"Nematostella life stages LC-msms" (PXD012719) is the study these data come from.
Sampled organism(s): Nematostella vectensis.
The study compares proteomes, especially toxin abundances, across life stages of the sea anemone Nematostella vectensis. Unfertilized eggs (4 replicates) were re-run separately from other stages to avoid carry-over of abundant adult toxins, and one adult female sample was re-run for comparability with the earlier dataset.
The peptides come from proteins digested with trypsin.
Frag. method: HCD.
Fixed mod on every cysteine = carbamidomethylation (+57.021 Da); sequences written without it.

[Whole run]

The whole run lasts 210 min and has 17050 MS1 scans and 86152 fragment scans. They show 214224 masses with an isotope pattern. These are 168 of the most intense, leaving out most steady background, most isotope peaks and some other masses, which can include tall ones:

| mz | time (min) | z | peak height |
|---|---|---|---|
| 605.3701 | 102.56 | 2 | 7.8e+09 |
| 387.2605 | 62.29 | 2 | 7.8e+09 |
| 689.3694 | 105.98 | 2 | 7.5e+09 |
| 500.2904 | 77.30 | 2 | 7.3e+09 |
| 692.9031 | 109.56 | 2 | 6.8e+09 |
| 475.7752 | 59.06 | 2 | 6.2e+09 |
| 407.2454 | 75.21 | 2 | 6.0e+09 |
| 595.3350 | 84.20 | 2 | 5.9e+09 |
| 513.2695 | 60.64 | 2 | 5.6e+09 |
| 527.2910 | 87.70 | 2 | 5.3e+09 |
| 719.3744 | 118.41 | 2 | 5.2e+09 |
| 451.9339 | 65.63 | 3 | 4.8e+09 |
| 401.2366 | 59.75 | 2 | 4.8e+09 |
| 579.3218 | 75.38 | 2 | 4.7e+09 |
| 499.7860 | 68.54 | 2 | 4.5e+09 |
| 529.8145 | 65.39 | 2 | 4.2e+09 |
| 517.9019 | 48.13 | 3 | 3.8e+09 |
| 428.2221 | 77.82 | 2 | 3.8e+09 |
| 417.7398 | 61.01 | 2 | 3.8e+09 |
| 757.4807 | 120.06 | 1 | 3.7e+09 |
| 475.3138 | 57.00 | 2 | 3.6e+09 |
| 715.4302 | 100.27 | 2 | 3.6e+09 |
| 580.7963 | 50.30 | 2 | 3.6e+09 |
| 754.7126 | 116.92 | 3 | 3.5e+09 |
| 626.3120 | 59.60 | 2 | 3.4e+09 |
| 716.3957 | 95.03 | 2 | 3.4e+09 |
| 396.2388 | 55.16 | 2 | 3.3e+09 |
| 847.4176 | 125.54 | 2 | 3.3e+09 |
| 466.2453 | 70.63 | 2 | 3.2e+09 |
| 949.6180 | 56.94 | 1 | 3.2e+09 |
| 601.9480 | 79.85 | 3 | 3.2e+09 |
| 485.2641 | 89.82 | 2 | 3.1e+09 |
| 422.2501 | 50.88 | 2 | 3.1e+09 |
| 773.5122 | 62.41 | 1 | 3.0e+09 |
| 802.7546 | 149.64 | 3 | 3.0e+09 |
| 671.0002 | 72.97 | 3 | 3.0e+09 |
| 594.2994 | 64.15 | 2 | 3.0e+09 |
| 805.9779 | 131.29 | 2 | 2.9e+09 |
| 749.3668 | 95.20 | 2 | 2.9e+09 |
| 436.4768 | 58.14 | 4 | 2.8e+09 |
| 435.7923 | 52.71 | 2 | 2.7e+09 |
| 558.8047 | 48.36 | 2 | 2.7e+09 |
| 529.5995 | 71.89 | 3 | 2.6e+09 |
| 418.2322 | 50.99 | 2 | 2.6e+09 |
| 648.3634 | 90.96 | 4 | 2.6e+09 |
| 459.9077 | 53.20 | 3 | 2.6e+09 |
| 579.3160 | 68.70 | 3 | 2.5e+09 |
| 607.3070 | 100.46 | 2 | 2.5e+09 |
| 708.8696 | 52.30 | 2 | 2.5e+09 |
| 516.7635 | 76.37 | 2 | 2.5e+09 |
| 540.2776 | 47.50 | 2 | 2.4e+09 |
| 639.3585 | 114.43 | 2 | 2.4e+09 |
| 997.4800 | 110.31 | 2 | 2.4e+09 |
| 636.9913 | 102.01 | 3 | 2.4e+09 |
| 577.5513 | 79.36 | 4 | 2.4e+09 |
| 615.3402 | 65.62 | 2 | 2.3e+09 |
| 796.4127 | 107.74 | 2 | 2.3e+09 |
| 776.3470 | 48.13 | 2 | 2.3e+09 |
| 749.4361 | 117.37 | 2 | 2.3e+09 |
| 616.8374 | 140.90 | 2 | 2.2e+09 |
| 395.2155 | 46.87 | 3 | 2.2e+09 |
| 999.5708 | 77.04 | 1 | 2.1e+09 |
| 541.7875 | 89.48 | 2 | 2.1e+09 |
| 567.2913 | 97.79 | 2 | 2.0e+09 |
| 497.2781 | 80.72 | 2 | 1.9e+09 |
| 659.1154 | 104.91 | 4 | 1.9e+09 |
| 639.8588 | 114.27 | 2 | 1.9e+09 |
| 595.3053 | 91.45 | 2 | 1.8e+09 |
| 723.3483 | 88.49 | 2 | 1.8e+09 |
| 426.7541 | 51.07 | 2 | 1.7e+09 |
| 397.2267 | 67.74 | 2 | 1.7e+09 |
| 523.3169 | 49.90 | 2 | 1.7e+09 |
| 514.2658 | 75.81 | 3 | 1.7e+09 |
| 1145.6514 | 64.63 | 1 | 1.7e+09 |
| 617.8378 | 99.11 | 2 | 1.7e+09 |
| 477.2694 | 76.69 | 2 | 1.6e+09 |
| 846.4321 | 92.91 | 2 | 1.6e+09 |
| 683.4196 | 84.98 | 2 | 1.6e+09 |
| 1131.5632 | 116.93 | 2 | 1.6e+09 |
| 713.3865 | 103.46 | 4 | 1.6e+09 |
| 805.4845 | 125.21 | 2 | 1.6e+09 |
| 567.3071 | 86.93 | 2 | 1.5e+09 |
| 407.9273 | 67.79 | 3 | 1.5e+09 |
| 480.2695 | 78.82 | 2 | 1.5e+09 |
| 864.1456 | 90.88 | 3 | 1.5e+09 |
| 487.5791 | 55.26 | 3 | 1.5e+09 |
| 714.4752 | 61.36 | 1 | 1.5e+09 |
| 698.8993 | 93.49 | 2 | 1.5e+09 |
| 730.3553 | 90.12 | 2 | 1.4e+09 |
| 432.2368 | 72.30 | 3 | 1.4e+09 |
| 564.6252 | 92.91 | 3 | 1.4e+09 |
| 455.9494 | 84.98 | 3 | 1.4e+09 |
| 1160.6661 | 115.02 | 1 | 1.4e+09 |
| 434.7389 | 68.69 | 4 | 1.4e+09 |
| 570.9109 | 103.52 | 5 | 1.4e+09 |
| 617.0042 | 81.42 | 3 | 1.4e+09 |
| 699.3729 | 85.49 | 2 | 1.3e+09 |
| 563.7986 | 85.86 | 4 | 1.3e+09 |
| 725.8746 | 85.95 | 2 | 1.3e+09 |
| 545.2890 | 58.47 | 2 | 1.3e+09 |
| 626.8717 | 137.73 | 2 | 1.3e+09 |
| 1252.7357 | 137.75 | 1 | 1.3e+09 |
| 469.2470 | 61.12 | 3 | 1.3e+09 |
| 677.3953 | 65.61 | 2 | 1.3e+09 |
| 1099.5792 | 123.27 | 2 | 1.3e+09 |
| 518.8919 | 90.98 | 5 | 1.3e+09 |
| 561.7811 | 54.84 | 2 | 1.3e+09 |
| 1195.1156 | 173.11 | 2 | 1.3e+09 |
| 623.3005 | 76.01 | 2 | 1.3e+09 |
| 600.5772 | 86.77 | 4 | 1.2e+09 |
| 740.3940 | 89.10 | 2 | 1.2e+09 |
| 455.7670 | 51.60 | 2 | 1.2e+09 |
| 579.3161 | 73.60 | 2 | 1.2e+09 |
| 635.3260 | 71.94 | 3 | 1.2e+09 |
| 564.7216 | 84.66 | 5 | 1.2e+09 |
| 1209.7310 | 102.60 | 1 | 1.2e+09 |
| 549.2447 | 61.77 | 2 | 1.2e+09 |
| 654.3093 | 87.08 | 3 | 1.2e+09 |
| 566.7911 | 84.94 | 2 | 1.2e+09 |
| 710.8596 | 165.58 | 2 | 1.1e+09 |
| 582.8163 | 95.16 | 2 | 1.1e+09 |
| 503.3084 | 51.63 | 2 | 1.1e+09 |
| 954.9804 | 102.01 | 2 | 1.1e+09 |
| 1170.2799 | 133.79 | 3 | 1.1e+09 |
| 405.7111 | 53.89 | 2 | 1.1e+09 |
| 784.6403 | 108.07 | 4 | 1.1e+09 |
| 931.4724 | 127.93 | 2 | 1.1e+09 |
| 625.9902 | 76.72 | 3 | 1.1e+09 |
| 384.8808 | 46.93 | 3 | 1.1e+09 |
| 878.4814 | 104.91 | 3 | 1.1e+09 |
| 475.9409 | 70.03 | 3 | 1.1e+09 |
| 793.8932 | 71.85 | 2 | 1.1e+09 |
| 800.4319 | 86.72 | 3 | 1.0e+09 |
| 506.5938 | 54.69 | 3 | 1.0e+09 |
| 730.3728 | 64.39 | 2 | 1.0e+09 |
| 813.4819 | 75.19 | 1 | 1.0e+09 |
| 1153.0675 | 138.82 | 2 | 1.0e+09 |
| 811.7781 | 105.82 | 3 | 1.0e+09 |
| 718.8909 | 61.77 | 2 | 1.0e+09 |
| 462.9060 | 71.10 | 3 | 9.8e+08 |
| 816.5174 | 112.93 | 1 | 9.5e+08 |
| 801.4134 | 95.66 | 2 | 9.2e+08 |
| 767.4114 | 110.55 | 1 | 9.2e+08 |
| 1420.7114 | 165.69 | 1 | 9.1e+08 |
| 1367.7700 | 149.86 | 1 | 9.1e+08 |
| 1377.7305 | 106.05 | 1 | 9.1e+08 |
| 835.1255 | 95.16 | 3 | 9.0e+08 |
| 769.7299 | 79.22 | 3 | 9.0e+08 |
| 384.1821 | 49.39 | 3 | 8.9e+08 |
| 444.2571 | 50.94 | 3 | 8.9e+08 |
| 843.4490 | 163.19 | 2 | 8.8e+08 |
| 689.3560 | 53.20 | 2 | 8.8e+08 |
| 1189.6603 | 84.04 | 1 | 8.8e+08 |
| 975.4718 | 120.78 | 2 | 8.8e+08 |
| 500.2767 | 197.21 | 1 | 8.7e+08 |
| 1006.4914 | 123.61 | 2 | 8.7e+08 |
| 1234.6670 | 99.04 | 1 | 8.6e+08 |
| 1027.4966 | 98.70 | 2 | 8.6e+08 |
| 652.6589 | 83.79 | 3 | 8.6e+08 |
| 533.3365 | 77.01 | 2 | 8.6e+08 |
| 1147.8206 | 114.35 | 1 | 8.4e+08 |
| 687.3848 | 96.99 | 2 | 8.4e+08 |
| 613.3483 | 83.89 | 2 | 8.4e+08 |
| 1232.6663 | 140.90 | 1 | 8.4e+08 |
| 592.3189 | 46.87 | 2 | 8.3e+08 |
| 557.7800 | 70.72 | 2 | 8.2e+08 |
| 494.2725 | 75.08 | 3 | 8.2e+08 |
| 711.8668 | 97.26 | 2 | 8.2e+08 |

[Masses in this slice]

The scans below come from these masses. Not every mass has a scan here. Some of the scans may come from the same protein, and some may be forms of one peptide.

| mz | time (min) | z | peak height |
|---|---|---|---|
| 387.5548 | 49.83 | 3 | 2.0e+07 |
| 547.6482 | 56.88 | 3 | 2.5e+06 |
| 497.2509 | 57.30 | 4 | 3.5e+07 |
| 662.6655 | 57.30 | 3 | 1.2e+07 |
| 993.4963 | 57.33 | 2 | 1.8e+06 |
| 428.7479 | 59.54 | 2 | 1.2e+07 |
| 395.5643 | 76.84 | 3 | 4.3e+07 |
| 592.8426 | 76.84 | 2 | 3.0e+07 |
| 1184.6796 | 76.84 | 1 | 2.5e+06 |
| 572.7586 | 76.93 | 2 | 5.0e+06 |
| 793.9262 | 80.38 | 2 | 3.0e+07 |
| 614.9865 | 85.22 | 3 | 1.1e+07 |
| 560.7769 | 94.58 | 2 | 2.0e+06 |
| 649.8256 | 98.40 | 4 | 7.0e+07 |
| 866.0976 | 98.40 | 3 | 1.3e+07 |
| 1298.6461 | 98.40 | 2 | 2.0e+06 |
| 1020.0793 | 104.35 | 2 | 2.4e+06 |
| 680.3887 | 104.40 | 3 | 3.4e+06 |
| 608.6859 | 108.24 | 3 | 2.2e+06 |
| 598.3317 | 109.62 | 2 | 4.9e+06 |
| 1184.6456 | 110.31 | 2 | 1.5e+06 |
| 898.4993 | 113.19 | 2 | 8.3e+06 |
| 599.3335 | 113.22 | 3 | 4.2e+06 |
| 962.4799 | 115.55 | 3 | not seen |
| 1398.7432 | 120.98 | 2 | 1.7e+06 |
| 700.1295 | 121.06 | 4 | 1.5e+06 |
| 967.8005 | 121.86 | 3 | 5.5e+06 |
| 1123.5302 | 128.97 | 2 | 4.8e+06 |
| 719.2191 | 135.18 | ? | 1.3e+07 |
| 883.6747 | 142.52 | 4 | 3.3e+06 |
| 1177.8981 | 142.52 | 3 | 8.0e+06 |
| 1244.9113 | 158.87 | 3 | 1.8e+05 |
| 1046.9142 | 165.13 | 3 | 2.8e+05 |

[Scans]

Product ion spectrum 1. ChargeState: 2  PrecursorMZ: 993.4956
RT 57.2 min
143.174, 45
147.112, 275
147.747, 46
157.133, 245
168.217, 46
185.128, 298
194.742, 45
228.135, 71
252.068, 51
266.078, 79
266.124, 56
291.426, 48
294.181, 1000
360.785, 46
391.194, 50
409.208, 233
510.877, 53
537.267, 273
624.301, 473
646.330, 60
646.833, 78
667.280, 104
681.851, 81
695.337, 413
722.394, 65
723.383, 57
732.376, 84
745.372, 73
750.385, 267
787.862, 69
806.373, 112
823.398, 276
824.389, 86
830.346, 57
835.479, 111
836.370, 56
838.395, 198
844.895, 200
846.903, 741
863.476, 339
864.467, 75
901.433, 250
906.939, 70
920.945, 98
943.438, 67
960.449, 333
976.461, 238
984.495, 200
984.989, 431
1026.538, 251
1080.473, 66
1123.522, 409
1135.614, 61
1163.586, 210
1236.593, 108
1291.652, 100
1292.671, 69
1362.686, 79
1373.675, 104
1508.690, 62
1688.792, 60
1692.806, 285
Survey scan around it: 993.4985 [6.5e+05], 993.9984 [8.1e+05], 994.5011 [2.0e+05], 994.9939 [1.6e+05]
Assigned peaks: 147.112 [y1 +K], 294.181 [y2 +F], 409.208 [y3 +D], 537.267 [y5 +GA], 624.301 [y6 +S], 695.337 [y7 +A], 823.398 [y8 +Q], 960.449 [y9 +H], 1123.522 [y10 +Y], 1236.593 [y11 +L], 1373.675 [y12 +H], 787.862 [y14++ +NS], 1688.792 [y15 +N], 844.895 [y15++], 901.433 [y16++ +L], 185.128 [b2 +AL], 750.385 [b7], 863.476 [b8 +L], 1026.538 [b9 +Y], 1163.586 [b10 +H], 1291.652 [b11 +Q], 646.330 [b11++], 1362.686 [b12 +A], 681.851 [b12++], 1692.806 [b16], 846.903 [b16++], 391.194 [y3-H2O], 806.373 [y8-NH3], 943.438 [y9-NH3], 836.370 [y15-NH3++], 732.376 [b7-H2O], 745.372 [b14-NH3++], 838.395 [b16-NH3++], 157.133 [a2], 722.394 [a7], 835.479 [a8], 984.495 [parent-H2O++], 984.989 [parent-NH3++], 228.135 [int. LN], 266.124 [int. HQ], 646.833 [b11++ isotope]
Suggested sequence: ALLNNSHLYHQASGADFK [firm, 99%]

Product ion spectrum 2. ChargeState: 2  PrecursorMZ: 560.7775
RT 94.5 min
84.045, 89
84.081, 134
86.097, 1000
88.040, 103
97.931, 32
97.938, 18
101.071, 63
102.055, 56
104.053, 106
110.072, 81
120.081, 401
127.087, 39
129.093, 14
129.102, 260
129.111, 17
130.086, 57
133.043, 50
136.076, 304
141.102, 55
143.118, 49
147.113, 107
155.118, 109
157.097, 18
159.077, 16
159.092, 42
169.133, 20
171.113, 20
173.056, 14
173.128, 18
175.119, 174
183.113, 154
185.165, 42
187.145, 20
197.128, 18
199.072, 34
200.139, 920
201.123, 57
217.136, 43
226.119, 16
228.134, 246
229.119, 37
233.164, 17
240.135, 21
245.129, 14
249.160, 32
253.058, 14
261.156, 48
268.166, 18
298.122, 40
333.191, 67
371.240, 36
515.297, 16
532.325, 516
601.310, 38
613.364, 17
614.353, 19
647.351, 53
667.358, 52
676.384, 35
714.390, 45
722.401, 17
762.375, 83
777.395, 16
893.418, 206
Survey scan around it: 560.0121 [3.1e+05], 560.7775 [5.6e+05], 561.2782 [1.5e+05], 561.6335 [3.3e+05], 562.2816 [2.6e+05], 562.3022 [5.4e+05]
Assigned peaks: 175.119 [y1 +R], 532.325 [y4 +PFI], 647.351 [y5 +D], 762.375 [y6 +D], 893.418 [y7 +M], 228.134 [b2 +NI], 515.297 [y4-NH3], 200.139 [a2], 217.136 [int. PF-CO], 245.129 [int. PF], 86.097 [imm. L/I], 88.040 [imm. D], 104.053 [imm. M], 120.081 [imm. F]
Suggested sequence: NIMDDPFIR [firm, 98%]

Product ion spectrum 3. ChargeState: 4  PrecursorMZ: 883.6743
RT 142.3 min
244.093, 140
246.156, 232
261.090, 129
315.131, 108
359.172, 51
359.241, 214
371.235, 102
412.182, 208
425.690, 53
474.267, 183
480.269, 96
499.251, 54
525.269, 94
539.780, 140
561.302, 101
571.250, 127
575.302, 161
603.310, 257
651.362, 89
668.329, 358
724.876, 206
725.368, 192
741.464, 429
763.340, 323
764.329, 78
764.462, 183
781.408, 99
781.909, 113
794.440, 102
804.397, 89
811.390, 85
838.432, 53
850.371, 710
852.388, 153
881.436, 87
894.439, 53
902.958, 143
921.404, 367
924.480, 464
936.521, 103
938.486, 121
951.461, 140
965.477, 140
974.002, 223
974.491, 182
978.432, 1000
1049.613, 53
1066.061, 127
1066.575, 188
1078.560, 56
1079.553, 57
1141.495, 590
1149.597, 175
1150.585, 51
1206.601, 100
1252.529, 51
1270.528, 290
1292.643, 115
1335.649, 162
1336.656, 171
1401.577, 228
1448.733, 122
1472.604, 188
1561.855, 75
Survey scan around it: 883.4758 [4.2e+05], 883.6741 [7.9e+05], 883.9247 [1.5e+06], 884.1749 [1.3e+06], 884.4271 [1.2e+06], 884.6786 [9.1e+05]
Assigned peaks: 246.156 [y2 +AR], 359.241 [y3 +I], 474.267 [y4 +D], 603.310 [y5 +E], 763.340 [y6 +C], 850.371 [y7 +S], 425.690 [y7++], 921.404 [y8 +A], 978.432 [y9 +G], 1141.495 [y10 +Y], 571.250 [y10++], 1270.528 [y11 +E], 1401.577 [y12 +M], 1472.604 [y13 +A], 651.362 [b6], 764.462 [b7 +I], 924.480 [b8 +C], 1078.560 [b10 +PG], 539.780 [b10++], 1149.597 [b11 +A], 575.302 [b11++], 1206.601 [b12 +G], 1335.649 [b13 +E], 668.329 [b13++], 1448.733 [b14 +L], 724.876 [b14++], 781.408 [b15++ +I], 838.432 [b16++ +N], 902.958 [b17++ +E], 938.486 [b18++ +A], 974.002 [b19++ +A], 1066.061 [b21++ +LA], 1252.529 [y11-H2O], 894.439 [b17-NH3++], 965.477 [b19-NH3++], 244.093 [int. NE], 261.090 [int. ME], 315.131 [int. NEA], 412.182 [int. PGAGE], 525.269 [int. PGAGEL], 781.909 [b15++ isotope], 1336.656 [b13 isotope]
Suggested sequence: LLGVHMICPGAGELINEAALAMEYGASCEDIAR [firm, 99%]

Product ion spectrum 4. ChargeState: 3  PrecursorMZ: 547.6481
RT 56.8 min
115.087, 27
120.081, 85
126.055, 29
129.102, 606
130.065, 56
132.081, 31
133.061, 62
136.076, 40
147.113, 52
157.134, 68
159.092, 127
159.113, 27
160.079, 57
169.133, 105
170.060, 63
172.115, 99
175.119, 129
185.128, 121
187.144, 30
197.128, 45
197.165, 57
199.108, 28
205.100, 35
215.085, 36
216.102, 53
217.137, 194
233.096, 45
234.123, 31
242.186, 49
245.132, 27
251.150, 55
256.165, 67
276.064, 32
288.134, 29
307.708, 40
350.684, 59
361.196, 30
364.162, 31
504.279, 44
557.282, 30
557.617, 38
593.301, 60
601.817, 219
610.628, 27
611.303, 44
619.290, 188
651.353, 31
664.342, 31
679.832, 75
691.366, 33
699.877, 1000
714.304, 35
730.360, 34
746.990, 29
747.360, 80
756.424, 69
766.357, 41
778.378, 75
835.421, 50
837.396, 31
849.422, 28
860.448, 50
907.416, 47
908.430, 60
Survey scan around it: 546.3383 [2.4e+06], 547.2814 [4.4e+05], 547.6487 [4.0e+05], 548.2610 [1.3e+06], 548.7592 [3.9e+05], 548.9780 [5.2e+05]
Assigned peaks: 175.119 [y1 +R], 601.817 [y10++], 651.353 [y11++ +V], 699.877 [y12++ +P], 756.424 [y13++ +I], 242.186 [b2 +KI], 593.301 [y10-NH3++], 691.366 [y12-NH3++], 120.081 [imm. F]
Suggested sequence: KIPVPVRDFTSQPR as its M+1 isotope [good, 85%]; alternatively anything else [speculative, 15%]

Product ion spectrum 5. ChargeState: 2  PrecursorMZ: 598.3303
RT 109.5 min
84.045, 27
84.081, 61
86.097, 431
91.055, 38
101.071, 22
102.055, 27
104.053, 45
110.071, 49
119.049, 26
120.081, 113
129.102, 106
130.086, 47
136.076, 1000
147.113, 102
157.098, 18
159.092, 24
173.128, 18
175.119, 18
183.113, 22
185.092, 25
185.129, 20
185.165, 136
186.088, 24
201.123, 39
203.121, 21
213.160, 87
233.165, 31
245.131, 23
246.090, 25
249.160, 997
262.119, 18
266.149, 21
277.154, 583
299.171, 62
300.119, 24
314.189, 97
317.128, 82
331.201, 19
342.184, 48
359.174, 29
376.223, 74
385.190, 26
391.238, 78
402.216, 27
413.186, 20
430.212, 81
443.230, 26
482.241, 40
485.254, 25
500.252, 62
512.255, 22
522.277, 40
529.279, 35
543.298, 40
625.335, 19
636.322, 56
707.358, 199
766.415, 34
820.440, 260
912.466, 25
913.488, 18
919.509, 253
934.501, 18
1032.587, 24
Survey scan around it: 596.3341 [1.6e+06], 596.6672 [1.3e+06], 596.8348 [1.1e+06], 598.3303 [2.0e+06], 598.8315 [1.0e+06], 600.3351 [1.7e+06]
Assigned peaks: 147.113 [y1 +K], 391.238 [y3 +LM], 522.277 [y4 +M], 636.322 [y5 +N], 707.358 [y6 +A], 820.440 [y7 +L], 919.509 [y8 +V], 1032.587 [y9 +L], 277.154 [b2 +YL], 376.223 [b3 +V], 129.102 [y1-H2O], 130.086 [y1-NH3], 249.160 [a2], 185.129 [int. LA], 185.165 [int. LV-CO], 186.088 [int. AN], 213.160 [int. LV], 245.131 [int. ML], 246.090 [int. NM], 299.171 [int. LAN], 317.128 [int. ANM], 359.174 [int. NML], 430.212 [int. LANM], 84.081 [imm. K-NH3], 86.097 [imm. L/I], 104.053 [imm. M], 136.076 [imm. Y]
Suggested sequence: YLVLANMLMK [firm, 99%]

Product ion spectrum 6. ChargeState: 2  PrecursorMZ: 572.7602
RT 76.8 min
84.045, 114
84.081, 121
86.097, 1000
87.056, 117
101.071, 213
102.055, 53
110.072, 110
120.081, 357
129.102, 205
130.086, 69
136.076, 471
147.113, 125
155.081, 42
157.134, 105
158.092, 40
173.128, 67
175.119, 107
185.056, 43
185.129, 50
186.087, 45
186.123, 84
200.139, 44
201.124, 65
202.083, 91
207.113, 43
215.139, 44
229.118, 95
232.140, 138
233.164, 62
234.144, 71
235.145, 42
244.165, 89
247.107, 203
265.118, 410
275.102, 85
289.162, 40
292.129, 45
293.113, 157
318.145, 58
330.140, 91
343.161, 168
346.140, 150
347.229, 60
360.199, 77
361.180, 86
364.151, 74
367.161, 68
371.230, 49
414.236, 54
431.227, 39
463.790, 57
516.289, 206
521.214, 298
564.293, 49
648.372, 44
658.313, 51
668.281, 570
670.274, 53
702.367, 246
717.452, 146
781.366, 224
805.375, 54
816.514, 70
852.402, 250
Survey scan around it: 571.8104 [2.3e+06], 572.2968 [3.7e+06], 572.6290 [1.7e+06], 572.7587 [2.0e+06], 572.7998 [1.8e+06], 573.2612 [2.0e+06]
Assigned peaks: 175.119 [y1 +R], 232.140 [y2 +G], 361.180 [y3 +E], 521.214 [y4 +C], 668.281 [y5 +F], 781.366 [y6 +L], 852.402 [y7 +A], 293.113 [b2 +EY], 364.151 [b3 +A], 158.092 [y1-NH3], 275.102 [b2-H2O], 346.140 [b3-H2O], 102.055 [a1], 265.118 [a2], 157.134 [int. AL-CO], 185.129 [int. AL], 84.045 [imm. E-H2O], 86.097 [imm. L/I], 120.081 [imm. F], 136.076 [imm. Y]
Suggested sequence: EYALFCEGR [firm, 99%]

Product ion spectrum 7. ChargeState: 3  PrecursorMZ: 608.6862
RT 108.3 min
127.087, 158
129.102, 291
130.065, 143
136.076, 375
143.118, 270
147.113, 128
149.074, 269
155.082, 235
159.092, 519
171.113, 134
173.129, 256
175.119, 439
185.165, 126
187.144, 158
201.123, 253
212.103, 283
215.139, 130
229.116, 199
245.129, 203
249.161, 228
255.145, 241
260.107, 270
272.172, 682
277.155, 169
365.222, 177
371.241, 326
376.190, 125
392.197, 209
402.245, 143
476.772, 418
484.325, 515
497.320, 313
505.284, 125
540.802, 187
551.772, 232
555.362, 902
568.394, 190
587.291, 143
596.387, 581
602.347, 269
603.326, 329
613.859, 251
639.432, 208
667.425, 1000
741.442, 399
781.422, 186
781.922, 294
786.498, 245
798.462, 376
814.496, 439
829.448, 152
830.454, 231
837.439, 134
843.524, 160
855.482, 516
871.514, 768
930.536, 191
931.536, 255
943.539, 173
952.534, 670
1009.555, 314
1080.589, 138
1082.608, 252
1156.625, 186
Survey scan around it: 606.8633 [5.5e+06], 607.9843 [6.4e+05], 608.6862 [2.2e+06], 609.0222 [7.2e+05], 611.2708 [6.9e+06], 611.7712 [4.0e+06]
Assigned peaks: 175.119 [y1 +R], 272.172 [y2 +P], 371.241 [y3 +V], 484.325 [y4 +L], 555.362 [y5 +A], 741.442 [y6 +W], 798.462 [y7 +G], 855.482 [y8 +G], 952.534 [y9 +P], 476.772 [y9++], 1009.555 [y10 +G], 505.284 [y10++], 1156.625 [y11 +F], 497.320 [b4], 249.161 [b4++], 596.387 [b5 +V], 667.425 [b6 +A], 814.496 [b7 +F], 871.514 [b8 +G], 1082.608 [b11 +PGG], 255.145 [y2-NH3], 127.087 [b2-NH3++], 568.394 [a5], 639.432 [a6], 786.498 [a7], 843.524 [a8], 602.347 [parent-H2O+++], 143.118 [int. VA-CO], 155.082 [int. GP], 171.113 [int. VA], 212.103 [int. GPG], 159.092 [imm. W]
Suggested sequence: RILNVAFGPGGWALVPR as its M+1 isotope [firm, 99%]

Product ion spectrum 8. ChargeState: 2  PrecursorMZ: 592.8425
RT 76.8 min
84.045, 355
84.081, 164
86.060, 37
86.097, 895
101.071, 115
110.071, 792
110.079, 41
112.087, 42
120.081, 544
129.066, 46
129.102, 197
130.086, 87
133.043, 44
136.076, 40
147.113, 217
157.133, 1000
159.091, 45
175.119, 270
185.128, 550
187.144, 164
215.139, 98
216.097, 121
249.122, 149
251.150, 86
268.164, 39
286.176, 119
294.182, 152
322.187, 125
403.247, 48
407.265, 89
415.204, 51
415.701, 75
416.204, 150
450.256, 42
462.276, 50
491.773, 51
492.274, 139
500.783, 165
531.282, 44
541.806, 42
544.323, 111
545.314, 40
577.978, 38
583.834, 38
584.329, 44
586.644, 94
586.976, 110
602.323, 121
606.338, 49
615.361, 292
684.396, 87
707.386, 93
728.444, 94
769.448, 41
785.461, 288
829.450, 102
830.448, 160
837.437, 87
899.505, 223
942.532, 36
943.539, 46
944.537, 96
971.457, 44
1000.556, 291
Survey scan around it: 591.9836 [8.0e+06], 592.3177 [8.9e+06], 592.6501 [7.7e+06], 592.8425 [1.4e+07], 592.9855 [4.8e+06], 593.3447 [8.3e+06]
Assigned peaks: 147.113 [y1 +K], 294.182 [y2 +F], 407.265 [y3 +L], 544.323 [y4 +H], 615.361 [y5 +A], 728.444 [y6 +I], 785.461 [y7 +G], 899.505 [y8 +N], 450.256 [y8++], 1000.556 [y9 +T], 500.783 [y9++], 185.128 [b2 +AL], 286.176 [b3 +T], 129.102 [y1-H2O], 130.086 [y1-NH3], 491.773 [y9-H2O++], 268.164 [b3-H2O], 157.133 [a2], 583.834 [parent-H2O++], 584.329 [parent-NH3++], 187.144 [int. LT-CO], 215.139 [int. LT], 216.097 [int. TN], 251.150 [int. HL], 322.187 [int. IAH], 84.081 [imm. K-NH3], 86.097 [imm. L/I], 110.071 [imm. H], 120.081 [imm. F]
Suggested sequence: ALTNGIAHLFK [firm, 99%]

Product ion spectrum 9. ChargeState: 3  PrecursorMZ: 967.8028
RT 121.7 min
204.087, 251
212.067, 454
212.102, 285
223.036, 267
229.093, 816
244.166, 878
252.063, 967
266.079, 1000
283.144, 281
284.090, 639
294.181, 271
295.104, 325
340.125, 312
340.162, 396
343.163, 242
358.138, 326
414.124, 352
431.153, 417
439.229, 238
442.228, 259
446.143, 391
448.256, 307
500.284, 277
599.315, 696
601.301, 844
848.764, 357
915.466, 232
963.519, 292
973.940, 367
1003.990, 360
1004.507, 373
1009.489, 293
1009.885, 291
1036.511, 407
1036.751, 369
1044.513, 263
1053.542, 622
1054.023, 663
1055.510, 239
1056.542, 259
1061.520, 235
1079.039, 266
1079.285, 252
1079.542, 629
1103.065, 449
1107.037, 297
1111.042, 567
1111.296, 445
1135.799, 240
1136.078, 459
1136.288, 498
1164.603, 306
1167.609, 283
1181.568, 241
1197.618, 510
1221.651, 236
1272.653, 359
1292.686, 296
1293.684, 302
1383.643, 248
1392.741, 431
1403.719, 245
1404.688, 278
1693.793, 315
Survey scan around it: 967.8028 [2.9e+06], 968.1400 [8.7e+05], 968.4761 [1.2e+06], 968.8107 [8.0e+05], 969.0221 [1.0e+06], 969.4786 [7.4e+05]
Assigned peaks: 244.166 [y2 +PK], 601.301 [y5 +PME], 915.466 [y8 +NSL], 1044.513 [y9 +E], 1181.568 [y10 +H], 1383.643 [y12 +TT], 1693.793 [y14 +FY], 1003.990 [y17++ +SLI], 1053.542 [y18++ +V], 1103.065 [y19++ +V], 1272.653 [y22++ +PNQ], 358.138 [b4], 340.125 [b4-H2O], 229.093 [int. GGN], 340.162 [int. PNQ], 439.229 [int. PNQV]
Suggested sequence: EGGNPNQVVSLIFYTTHENSLPMEPK [good, 90%]

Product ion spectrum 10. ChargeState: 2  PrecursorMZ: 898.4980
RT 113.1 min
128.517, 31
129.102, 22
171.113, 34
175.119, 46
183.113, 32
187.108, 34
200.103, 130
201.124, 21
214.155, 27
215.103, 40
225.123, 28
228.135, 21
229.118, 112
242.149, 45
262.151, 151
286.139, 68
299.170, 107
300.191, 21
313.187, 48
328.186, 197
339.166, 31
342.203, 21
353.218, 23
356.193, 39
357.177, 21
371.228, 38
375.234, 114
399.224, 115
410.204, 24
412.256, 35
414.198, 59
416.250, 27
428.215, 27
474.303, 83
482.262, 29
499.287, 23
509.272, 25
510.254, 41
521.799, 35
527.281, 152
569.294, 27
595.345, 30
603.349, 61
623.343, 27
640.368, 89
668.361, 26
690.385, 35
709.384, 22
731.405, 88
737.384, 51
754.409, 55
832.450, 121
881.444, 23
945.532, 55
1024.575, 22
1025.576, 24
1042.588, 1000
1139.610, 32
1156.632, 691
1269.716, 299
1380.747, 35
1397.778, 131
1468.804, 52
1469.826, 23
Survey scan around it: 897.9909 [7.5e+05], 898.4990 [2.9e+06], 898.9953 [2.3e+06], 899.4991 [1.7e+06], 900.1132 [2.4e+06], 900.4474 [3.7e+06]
Assigned peaks: 175.119 [y1 +R], 262.151 [y2 +S], 375.234 [y3 +I], 474.303 [y4 +V], 603.349 [y5 +E], 731.405 [y6 +Q], 832.450 [y7 +T], 945.532 [y8 +L], 1042.588 [y9 +P], 521.799 [y9++], 1156.632 [y10 +N], 1269.716 [y11 +L], 1397.778 [y12 +Q], 1468.804 [y13 +A], 229.118 [b2 +LD], 328.186 [b3 +V], 399.224 [b4 +A], 527.281 [b5 +Q], 640.368 [b6 +L], 754.409 [b7 +N], 1024.575 [y9-H2O], 1139.610 [y10-NH3], 1380.747 [y12-NH3], 690.385 [y12-H2O++], 509.272 [b5-H2O], 510.254 [b5-NH3], 623.343 [b6-NH3], 737.384 [b7-NH3], 201.124 [a2], 300.191 [a3], 371.228 [a4], 499.287 [a5], 171.113 [int. VA], 187.108 [int. DV-CO], 200.103 [int. AQ], 214.155 [int. QL-CO], 215.103 [int. DV], 228.135 [int. LN], 242.149 [int. QL], 286.139 [int. DVA], 299.170 [int. VAQ], 313.187 [int. AQL], 339.166 [int. QEV-H2O], 342.203 [int. EVI], 356.193 [int. QLN], 357.177 [int. QEV], 412.256 [int. VAQL], 414.198 [int. DVAQ], 569.294 [int. PLTQE], 668.361 [int. PLTQEV], 1025.576 [y9-H2O isotope]
Suggested sequence: LDVAQLNPLTQEVISR [firm, 99%]

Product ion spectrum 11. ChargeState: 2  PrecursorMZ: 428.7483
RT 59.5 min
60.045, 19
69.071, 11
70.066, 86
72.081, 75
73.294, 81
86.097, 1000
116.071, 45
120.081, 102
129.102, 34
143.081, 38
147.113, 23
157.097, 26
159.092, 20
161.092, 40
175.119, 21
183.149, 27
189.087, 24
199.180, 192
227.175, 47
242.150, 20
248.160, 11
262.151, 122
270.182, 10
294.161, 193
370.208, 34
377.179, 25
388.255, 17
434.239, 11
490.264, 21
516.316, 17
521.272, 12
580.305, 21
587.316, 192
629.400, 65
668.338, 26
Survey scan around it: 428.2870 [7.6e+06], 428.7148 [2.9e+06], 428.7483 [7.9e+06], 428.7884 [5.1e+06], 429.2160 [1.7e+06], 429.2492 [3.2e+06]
Assigned peaks: 175.119 [y1 +R], 262.151 [y2 +S], 377.179 [y3 +D], 490.264 [y4 +L], 587.316 [y5 +P], 294.161 [y5++], 157.097 [b2 +VG], 270.182 [b3 +I], 370.208 [y7-H2O++], 129.102 [a2], 60.045 [imm. S], 70.066 [imm. P], 72.081 [imm. V], 86.097 [imm. L/I]
Suggested sequence: VGIPLDSR [firm, 99%]

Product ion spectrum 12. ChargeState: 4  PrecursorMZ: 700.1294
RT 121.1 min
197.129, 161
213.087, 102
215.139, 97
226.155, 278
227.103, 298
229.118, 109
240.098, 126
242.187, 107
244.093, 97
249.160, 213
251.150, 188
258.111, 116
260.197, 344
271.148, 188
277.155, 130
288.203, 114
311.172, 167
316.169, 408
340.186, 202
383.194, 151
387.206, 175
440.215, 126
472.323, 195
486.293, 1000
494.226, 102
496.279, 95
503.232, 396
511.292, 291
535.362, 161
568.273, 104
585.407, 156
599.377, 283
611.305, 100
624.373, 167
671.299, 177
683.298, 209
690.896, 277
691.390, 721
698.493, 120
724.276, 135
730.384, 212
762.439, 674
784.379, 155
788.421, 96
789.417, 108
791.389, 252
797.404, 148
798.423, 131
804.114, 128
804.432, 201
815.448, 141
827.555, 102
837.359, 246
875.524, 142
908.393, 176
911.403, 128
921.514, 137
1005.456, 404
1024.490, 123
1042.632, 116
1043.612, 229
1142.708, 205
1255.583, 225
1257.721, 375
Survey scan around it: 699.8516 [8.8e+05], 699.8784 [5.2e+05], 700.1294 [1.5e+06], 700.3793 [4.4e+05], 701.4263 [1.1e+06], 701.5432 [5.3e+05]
Assigned peaks: 260.197 [y2 +IK], 486.293 [y4 +PE], 599.377 [y5 +L], 762.439 [y6 +Y], 875.524 [y7 +I], 1257.721 [y11], 921.514 [y16++], 316.169 [b3 +ALM], 387.206 [b4 +A], 242.187 [y2-H2O], 311.172 [int. PVN], 340.186 [int. LPE], 383.194 [int. PDGL], 440.215 [int. PVNE], 496.279 [int. PDGLI], 568.273 [int. PVNEQ], 683.298 [int. PVNEQD]
Suggested sequence: ALMAPVNEQDVEIKPDGLIYLPEIK as its M+2 isotope [good, 85%]; alternatively anything else [speculative, 15%]

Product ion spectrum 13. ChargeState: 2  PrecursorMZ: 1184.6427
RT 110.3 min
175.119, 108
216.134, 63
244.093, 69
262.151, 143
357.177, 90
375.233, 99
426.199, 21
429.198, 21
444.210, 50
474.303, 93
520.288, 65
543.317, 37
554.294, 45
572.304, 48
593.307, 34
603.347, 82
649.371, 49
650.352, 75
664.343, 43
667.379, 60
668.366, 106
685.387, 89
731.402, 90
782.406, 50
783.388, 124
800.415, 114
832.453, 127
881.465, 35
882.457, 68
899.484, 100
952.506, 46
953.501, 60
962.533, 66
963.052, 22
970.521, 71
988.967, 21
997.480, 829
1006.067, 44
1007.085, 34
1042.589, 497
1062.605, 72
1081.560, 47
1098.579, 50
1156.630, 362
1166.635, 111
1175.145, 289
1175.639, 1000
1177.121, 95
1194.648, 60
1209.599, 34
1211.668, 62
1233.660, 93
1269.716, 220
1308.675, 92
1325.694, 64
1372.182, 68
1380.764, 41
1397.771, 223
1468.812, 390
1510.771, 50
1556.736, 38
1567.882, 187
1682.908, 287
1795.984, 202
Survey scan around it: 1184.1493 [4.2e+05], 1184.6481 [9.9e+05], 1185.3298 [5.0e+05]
Assigned peaks: 175.119 [y1 +R], 262.151 [y2 +S], 375.233 [y3 +I], 474.303 [y4 +V], 603.347 [y5 +E], 731.402 [y6 +Q], 832.453 [y7 +T], 1042.589 [y9 +PL], 1156.630 [y10 +N], 1269.716 [y11 +L], 1397.771 [y12 +Q], 1468.812 [y13 +A], 1567.882 [y14 +V], 1682.908 [y15 +D], 1795.984 [y16 +L], 1006.067 [y18++ +SK], 1062.605 [y19++ +L], 244.093 [b2 +QD], 357.177 [b3 +L], 444.210 [b4 +S], 572.304 [b5 +K], 685.387 [b6 +L], 800.415 [b7 +D], 899.484 [b8 +V], 970.521 [b9 +A], 1098.579 [b10 +Q], 1211.668 [b11 +L], 1325.694 [b12 +N], 426.199 [b4-H2O], 554.294 [b5-H2O], 667.379 [b6-H2O], 668.366 [b6-NH3], 782.406 [b7-H2O], 783.388 [b7-NH3], 881.465 [b8-H2O], 882.457 [b8-NH3], 952.506 [b9-H2O], 953.501 [b9-NH3], 1081.560 [b10-NH3], 1308.675 [b12-NH3], 1175.145 [parent-H2O++], 1175.639 [parent-NH3++], 216.134 [int. SK]
Suggested sequence: QDLSKLDVAQLNPLTQEVISR as its M+1 isotope [firm, 99%]

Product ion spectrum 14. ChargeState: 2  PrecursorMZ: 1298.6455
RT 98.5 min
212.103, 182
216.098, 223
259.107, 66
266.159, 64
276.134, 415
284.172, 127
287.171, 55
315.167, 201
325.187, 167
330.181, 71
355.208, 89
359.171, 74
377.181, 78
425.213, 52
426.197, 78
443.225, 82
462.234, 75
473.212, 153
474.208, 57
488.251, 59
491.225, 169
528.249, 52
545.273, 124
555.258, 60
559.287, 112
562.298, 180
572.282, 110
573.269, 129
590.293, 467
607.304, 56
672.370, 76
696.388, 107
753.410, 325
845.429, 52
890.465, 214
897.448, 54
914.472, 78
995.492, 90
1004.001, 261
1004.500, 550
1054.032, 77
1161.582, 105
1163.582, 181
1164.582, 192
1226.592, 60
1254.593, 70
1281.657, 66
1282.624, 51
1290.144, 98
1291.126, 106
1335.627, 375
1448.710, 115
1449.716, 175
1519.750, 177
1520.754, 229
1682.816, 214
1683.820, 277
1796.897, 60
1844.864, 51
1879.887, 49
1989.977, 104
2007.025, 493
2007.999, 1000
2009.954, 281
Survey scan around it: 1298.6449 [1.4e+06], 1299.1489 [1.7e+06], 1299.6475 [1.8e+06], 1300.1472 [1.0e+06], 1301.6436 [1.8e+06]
Assigned peaks: 284.172 [y2 +HK], 355.208 [y3 +A], 696.388 [y6 +PML], 753.410 [y7 +G], 890.465 [y8 +H], 1163.582 [y10 +CI], 1335.627 [y12 +GD], 1448.710 [y13 +I], 1519.750 [y14 +A], 1682.816 [y15 +Y], 1004.001 [y18++ +PNI], 276.134 [b2 +FQ], 377.181 [b3 +T], 491.225 [b4 +N], 590.293 [b5 +V], 914.472 [b8 +PNI], 266.159 [y2-H2O], 1989.977 [y18-NH3], 995.492 [y18-NH3++], 259.107 [b2-NH3], 359.171 [b3-H2O], 473.212 [b4-H2O], 572.282 [b5-H2O], 573.269 [b5-NH3], 897.448 [b8-NH3], 562.298 [a5], 212.103 [int. PN], 216.098 [int. TN], 315.167 [int. TNV], 325.187 [int. PNI], 425.213 [int. NVPN], 443.225 [int. QTNV], 462.234 [int. NIYA], 488.251 [int. PNIY], 559.287 [int. PNIYA], 672.370 [int. PNIYAI], 1004.500 [y18++ isotope], 1164.582 [y10 isotope], 1449.716 [y13 isotope], 1520.754 [y14 isotope], 1683.820 [y15 isotope]
Suggested sequence: FQTNVPNIYAIGDCIHGPMLAHK [firm, 99%]

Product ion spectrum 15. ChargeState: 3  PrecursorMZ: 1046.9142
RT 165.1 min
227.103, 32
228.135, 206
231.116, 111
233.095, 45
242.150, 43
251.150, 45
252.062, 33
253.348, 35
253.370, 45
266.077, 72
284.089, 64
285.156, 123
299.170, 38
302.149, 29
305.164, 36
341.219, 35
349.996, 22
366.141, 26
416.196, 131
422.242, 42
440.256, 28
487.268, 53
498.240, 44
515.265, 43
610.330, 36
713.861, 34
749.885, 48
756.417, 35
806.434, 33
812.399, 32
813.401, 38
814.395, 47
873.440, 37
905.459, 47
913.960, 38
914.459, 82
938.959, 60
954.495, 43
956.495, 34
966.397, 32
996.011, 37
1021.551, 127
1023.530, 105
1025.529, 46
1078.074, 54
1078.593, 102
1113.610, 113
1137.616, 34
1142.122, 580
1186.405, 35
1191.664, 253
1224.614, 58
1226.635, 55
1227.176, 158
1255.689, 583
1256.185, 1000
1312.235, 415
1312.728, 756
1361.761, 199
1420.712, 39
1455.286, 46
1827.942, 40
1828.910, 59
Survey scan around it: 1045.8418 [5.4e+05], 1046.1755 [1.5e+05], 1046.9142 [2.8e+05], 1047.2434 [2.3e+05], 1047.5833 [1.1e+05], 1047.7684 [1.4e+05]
Assigned peaks: 1021.551 [y16++], 1113.610 [y18++ +AL], 1142.122 [y19++ +G], 1191.664 [y20++ +V], 1227.176 [y21++ +A], 1255.689 [y22++ +G], 1312.235 [y23++ +L], 1361.761 [y24++ +V], 231.116 [b2 +MV], 416.196 [b4 +GQ], 515.265 [b5 +V], 498.240 [b5-NH3], 487.268 [a5], 227.103 [int. PE], 228.135 [int. QV], 242.150 [int. LGA], 285.156 [int. VGQ], 299.170 [int. AVGA], 341.219 [int. QVL], 1256.185 [y22++ isotope], 1312.728 [y23++ isotope]
Suggested sequence: MVGQVLGAVGALPEIYTELEISYFLLRR as its M+1 isotope [good, 90%]

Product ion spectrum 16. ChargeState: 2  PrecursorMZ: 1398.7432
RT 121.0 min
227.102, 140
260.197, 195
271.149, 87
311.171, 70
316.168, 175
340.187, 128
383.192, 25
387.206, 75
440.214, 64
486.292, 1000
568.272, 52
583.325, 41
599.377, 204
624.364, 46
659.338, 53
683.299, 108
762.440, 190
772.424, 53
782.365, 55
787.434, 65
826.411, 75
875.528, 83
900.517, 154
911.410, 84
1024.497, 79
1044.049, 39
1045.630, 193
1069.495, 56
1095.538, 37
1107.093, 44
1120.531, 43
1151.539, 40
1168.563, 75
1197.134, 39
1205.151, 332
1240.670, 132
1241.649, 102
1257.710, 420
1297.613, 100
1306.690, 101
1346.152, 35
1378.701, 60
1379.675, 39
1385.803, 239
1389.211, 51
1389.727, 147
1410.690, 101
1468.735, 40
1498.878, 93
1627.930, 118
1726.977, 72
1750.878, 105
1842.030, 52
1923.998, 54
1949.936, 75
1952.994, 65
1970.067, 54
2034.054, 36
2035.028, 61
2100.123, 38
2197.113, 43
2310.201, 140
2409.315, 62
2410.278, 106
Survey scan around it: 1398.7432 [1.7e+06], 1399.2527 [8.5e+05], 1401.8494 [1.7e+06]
Assigned peaks: 260.197 [y2 +IK], 486.292 [y4 +PE], 599.377 [y5 +L], 762.440 [y6 +Y], 875.528 [y7 +I], 1045.630 [y9 +GL], 1257.710 [y11 +PD], 1385.803 [y12 +K], 1498.878 [y13 +I], 1627.930 [y14 +E], 1726.977 [y15 +V], 1842.030 [y16 +D], 1970.067 [y17 +Q], 1107.093 [y19++ +NE], 2409.315 [y21 +PV], 1205.151 [y21++], 1240.670 [y22++ +A], 316.168 [b3 +ALM], 387.206 [b4 +A], 583.325 [b6 +PV], 826.411 [b8 +NE], 1069.495 [b10 +QD], 1168.563 [b11 +V], 1297.613 [b12 +E], 1410.690 [b13 +I], 1750.878 [b16 +KPD], 2034.054 [b19 +GLI], 2197.113 [b20 +Y], 2310.201 [b21 +L], 1151.539 [b11-NH3], 1389.727 [parent-NH3++], 227.102 [int. PE], 311.171 [int. PVN], 340.187 [int. LPE], 383.192 [int. PDGL], 440.214 [int. PVNE], 568.272 [int. PVNEQ], 659.338 [int. PDGLIY], 683.299 [int. PVNEQD]
Suggested sequence: ALMAPVNEQDVEIKPDGLIYLPEIK as its M+1 isotope [firm, 99%]

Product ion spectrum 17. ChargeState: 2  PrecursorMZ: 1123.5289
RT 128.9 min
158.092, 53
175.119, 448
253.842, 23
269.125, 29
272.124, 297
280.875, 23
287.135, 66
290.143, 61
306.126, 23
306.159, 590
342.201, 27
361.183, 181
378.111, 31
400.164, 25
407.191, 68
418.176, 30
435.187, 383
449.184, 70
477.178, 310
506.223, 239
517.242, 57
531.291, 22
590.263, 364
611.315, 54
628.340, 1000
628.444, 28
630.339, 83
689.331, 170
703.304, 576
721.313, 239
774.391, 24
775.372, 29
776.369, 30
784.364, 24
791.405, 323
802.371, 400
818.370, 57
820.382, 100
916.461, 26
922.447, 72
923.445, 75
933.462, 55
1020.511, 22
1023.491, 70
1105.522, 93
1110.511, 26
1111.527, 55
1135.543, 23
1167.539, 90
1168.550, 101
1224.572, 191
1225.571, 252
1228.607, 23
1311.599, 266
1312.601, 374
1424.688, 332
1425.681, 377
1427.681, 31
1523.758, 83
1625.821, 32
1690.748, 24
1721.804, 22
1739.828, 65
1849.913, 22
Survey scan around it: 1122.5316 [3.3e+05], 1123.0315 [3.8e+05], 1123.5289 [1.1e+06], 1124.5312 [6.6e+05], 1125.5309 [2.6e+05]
Assigned peaks: -
Suggested sequence: no peptide assigned

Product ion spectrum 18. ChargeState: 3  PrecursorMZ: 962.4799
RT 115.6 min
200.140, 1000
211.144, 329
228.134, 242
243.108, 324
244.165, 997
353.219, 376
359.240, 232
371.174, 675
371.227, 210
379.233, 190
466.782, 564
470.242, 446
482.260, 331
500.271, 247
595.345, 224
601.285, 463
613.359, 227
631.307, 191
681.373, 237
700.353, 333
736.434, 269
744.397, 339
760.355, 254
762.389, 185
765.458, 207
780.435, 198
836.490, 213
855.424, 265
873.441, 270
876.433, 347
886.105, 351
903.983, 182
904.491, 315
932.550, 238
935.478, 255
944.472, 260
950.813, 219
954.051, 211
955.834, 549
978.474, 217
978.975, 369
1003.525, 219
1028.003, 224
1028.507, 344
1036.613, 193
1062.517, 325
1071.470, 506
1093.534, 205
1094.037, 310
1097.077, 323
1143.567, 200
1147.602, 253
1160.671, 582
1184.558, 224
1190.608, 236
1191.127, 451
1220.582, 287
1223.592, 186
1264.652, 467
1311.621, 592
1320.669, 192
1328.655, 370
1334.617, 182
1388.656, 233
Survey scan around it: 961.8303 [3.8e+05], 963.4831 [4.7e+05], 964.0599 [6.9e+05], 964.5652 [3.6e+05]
Assigned peaks: 244.165 [y2 +PK], 765.458 [y7], 836.490 [y8 +A], 1036.613 [y10 +SL], 978.474 [y19++], 1028.003 [y20++ +V], 1093.534 [y21++ +M], 228.134 [b2 +NI], 1184.558 [b22++], 932.550 [y9-NH3], 466.782 [y9-NH3++], 1311.621 [b25-NH3++], 200.140 [a2], 371.174 [int. PLC], 470.242 [int. PLCV], 601.285 [int. PLCVM], 700.353 [int. PLCVMV], 978.975 [y19++ isotope], 1028.507 [y20++ isotope], 1094.037 [y21++ isotope]
Suggested sequence: NIPLCVMVSGENSANEMSLAHLASIPK as its M+3 isotope [tentative, 55%]; alternatively NIPLCVMVSGENSAN(+0.98)EMSLAHLASIPK as its M+2 isotope [speculative, 15%]; alternatively NIPLCVMVSGEN(+0.98)SANEMSLAHLASIPK as its M+2 isotope [speculative, 15%]
The extra dalton could be deamidation or an isotope peak.

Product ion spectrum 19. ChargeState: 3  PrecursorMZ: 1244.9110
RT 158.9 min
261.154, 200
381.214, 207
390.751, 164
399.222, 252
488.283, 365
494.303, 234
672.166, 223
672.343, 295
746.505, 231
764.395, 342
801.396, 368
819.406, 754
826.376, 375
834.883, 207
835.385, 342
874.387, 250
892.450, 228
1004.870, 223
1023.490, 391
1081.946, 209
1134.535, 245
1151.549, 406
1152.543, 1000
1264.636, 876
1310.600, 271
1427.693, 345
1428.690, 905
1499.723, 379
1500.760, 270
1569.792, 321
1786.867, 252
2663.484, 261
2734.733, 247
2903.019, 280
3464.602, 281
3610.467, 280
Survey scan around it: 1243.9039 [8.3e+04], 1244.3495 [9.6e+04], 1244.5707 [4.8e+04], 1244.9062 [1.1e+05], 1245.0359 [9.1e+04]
Assigned peaks: 261.154 [y2 +NK], 488.283 [y4 +NL], 764.395 [y6 +FE], 892.450 [y7 +Q], 1023.490 [y8 +M], 1151.549 [y9 +Q], 1264.636 [y10 +I], 1427.693 [y11 +Y], 399.222 [b4], 672.343 [b6 +IC], 819.406 [b7 +F], 1134.535 [y9-NH3], 381.214 [b4-H2O], 494.303 [b5-H2O], 801.396 [b7-H2O], 1152.543 [y9 isotope], 1428.690 [y11 isotope]
Suggested sequence: SPLTICFPEYTGSNTYEEAAAYIQMQFENLNK as its M+3 isotope [good, 90%]

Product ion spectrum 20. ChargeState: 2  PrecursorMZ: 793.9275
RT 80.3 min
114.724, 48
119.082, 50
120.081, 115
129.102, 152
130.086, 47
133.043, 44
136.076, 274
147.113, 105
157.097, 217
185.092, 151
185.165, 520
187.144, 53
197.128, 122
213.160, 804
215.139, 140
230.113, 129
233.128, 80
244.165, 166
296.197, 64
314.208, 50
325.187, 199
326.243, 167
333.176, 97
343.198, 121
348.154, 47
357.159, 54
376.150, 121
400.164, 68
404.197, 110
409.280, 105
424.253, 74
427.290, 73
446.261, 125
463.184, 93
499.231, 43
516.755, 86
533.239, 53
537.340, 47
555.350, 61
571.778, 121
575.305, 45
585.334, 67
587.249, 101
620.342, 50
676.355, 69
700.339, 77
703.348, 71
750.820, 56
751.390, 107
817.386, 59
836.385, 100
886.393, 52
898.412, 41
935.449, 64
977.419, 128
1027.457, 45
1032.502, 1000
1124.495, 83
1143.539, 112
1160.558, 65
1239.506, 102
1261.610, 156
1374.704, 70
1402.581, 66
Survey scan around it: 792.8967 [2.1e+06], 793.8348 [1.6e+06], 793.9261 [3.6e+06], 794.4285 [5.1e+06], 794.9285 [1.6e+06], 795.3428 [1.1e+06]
Assigned peaks: 147.113 [y1 +K], 333.176 [y3 +GE], 446.261 [y4 +I], 575.305 [y5 +E], 676.355 [y6 +T], 836.385 [y7 +C], 935.449 [y8 +V], 1032.502 [y9 +P], 516.755 [y9++], 1160.558 [y10 +Q], 1261.610 [y11 +T], 1374.704 [y12 +L], 213.160 [b2 +IV], 326.243 [b3 +L], 427.290 [b4 +T], 555.350 [b5 +Q], 129.102 [y1-H2O], 130.086 [y1-NH3], 1143.539 [y10-NH3], 571.778 [y10-H2O++], 409.280 [b4-H2O], 537.340 [b5-H2O], 185.165 [a2], 187.144 [int. LT-CO], 197.128 [int. PV], 215.139 [int. LT], 230.113 [int. TQ], 296.197 [int. VLT-H2O], 314.208 [int. VLT], 325.187 [int. QPV], 343.198 [int. LTQ], 357.159 [int. PVC], 587.249 [int. PVCTE], 133.043 [imm. C(cam)]
Suggested sequence: IVLTQPVCTEIGEK [firm, 99%]

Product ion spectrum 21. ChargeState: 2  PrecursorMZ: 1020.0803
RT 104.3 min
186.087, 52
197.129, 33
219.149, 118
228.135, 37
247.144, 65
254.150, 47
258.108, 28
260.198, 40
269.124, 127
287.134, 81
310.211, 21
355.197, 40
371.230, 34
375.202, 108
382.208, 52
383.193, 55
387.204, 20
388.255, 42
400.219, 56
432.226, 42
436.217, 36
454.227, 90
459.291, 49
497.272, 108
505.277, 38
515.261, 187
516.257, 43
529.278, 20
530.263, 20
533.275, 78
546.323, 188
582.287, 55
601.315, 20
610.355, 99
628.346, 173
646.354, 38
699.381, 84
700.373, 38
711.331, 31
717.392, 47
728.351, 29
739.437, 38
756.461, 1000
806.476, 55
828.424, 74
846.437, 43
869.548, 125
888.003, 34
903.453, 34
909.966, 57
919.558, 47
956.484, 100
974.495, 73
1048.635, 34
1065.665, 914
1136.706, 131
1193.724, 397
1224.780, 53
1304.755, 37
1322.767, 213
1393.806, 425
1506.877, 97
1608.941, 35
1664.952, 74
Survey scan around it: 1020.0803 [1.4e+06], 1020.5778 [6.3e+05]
Assigned peaks: 260.198 [y2 +LK], 388.255 [y3 +Q], 459.291 [y4 +A], 546.323 [y5 +S], 756.461 [y7 +PI], 869.548 [y8 +I], 1065.665 [y10 +PV], 1136.706 [y11 +A], 1193.724 [y12 +G], 1322.767 [y13 +E], 1393.806 [y14 +A], 1506.877 [y15 +I], 1664.952 [y17 +GT], 247.144 [b2 +FV], 375.202 [b3 +Q], 432.226 [b4 +G], 533.275 [b5 +T], 646.354 [b6 +I], 717.392 [b7 +A], 846.437 [b8 +E], 903.453 [b9 +G], 974.495 [b10 +A], 371.230 [y3-NH3], 739.437 [y7-NH3], 1048.635 [y10-NH3], 1304.755 [y13-H2O], 888.003 [y18-H2O++], 515.261 [b5-H2O], 628.346 [b6-H2O], 699.381 [b7-H2O], 700.373 [b7-NH3], 828.424 [b8-H2O], 956.484 [b10-H2O], 219.149 [a2], 505.277 [a5], 186.087 [int. QG], 197.129 [int. PV], 228.135 [int. VQ], 258.108 [int. AEG], 269.124 [int. QGT-H2O], 287.134 [int. QGT], 310.211 [int. PVI], 400.219 [int. QGTI], 497.272 [int. PISAQ], 610.355 [int. PISAQL]
Suggested sequence: FVQGTIAEGAPVIPISAQLK [firm, 99%]

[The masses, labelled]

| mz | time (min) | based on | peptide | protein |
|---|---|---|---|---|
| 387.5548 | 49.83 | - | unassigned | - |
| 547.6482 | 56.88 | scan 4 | KIPVPVRDFTSQPR as its M+1 isotope | protein-synthesizing GTPase (A7SBR9) |
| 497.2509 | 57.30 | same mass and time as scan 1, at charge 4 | ALLNNSHLYHQASGADFK | Dihydrolipoyl dehydrogenase (A7RFT6) |
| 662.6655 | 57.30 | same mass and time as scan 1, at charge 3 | ALLNNSHLYHQASGADFK | Dihydrolipoyl dehydrogenase (A7RFT6) |
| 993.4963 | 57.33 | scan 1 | ALLNNSHLYHQASGADFK | Dihydrolipoyl dehydrogenase (A7RFT6) |
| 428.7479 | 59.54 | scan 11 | VGIPLDSR | Dihydrolipoyl dehydrogenase (A7RFT6) |
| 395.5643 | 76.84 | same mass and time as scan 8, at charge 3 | ALTNGIAHLFK | Dihydrolipoyl dehydrogenase (A7RFT6) |
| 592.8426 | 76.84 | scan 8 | ALTNGIAHLFK | Dihydrolipoyl dehydrogenase (A7RFT6) |
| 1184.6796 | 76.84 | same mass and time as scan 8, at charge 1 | ALTNGIAHLFK | Dihydrolipoyl dehydrogenase (A7RFT6) |
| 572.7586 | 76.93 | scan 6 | EYALFCEGR | Uncharacterized protein (A7SXZ9) |
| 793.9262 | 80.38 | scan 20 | IVLTQPVCTEIGEK | protein-synthesizing GTPase (A7SBR9) |
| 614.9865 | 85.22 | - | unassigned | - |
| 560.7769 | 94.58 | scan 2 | NIMDDPFIR | COP9 signalosome complex subunit 2 (A7RLS7) |
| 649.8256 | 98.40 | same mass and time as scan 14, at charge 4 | FQTNVPNIYAIGDCIHGPMLAHK | Dihydrolipoyl dehydrogenase (A7RFT6) |
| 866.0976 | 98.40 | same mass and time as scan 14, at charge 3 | FQTNVPNIYAIGDCIHGPMLAHK | Dihydrolipoyl dehydrogenase (A7RFT6) |
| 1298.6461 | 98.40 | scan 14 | FQTNVPNIYAIGDCIHGPMLAHK | Dihydrolipoyl dehydrogenase (A7RFT6) |
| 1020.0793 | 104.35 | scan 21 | FVQGTIAEGAPVIPISAQLK | protein-synthesizing GTPase (A7SBR9) |
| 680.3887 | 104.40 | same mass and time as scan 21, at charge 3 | FVQGTIAEGAPVIPISAQLK | protein-synthesizing GTPase (A7SBR9) |
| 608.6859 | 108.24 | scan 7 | RILNVAFGPGGWALVPR as its M+1 isotope | Uncharacterized protein (A7SXZ9) |
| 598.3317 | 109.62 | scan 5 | YLVLANMLMK | COP9 signalosome complex subunit 2 (A7RLS7) |
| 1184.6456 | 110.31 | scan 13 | QDLSKLDVAQLNPLTQEVISR as its M+1 isotope | protein-synthesizing GTPase (A7SBR9) |
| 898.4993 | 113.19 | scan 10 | LDVAQLNPLTQEVISR | protein-synthesizing GTPase (A7SBR9) |
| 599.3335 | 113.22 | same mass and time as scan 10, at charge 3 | LDVAQLNPLTQEVISR | protein-synthesizing GTPase (A7SBR9) |
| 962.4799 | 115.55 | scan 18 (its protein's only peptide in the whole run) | NIPLCVMVSGENSANEMSLAHLASIPK as its M+3 isotope (uncertain) | Protein zwilch (A7SRF7) (rests on one peptide) |
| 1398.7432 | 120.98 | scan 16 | ALMAPVNEQDVEIKPDGLIYLPEIK as its M+1 isotope | Uncharacterized protein (A7SXZ9) |
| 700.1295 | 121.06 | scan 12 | ALMAPVNEQDVEIKPDGLIYLPEIK as its M+2 isotope | Uncharacterized protein (A7SXZ9) |
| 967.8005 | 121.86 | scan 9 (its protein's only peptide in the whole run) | EGGNPNQVVSLIFYTTHENSLPMEPK | Mannosyl-oligosaccharide glucosidase (A7S8Y7) (rests on one peptide) |
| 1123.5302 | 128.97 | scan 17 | unassigned | - |
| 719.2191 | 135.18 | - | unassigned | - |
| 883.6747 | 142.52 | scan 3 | LLGVHMICPGAGELINEAALAMEYGASCEDIAR | Dihydrolipoyl dehydrogenase (A7RFT6) |
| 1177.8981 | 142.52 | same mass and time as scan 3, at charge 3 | LLGVHMICPGAGELINEAALAMEYGASCEDIAR | Dihydrolipoyl dehydrogenase (A7RFT6) |
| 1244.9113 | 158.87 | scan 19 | SPLTICFPEYTGSNTYEEAAAYIQMQFENLNK as its M+3 isotope | Uncharacterized protein (A7RG04) |
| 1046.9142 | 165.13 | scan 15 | MVGQVLGAVGALPEIYTELEISYFLLRR as its M+1 isotope | protein-synthesizing GTPase (A7SBR9) |

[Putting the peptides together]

- Scans 1, 3, 8, 11 and 14: 5 peptides of Dihydrolipoyl dehydrogenase (NEMVEDRAFT_v1g177276, A7RFT6). These scans cover residues 92-109, 135-145, 329-336, 345-367 and 452-484 of its 511 residues.
- Scans 2 and 5: 2 peptides of COP9 signalosome complex subunit 2 (NEMVEDRAFT_v1g160233, A7RLS7). These scans cover residues 267-276 and 324-332 of its 431 residues.
- Scans 4, 10, 13, 15, 20 and 21: 6 peptides of protein-synthesizing GTPase (NEMVEDRAFT_v1g187927, A7SBR9). These scans cover residues 15-35, 207-226, 239-252, 350-377 and 424-437 of its 466 residues.
- Scans 6, 7, 12 and 16: 3 peptides of Uncharacterized protein (NEMVEDRAFT_v1g248027, A7SXZ9). These scans cover residues 87-111, 114-130 and 149-157 of its 288 residues.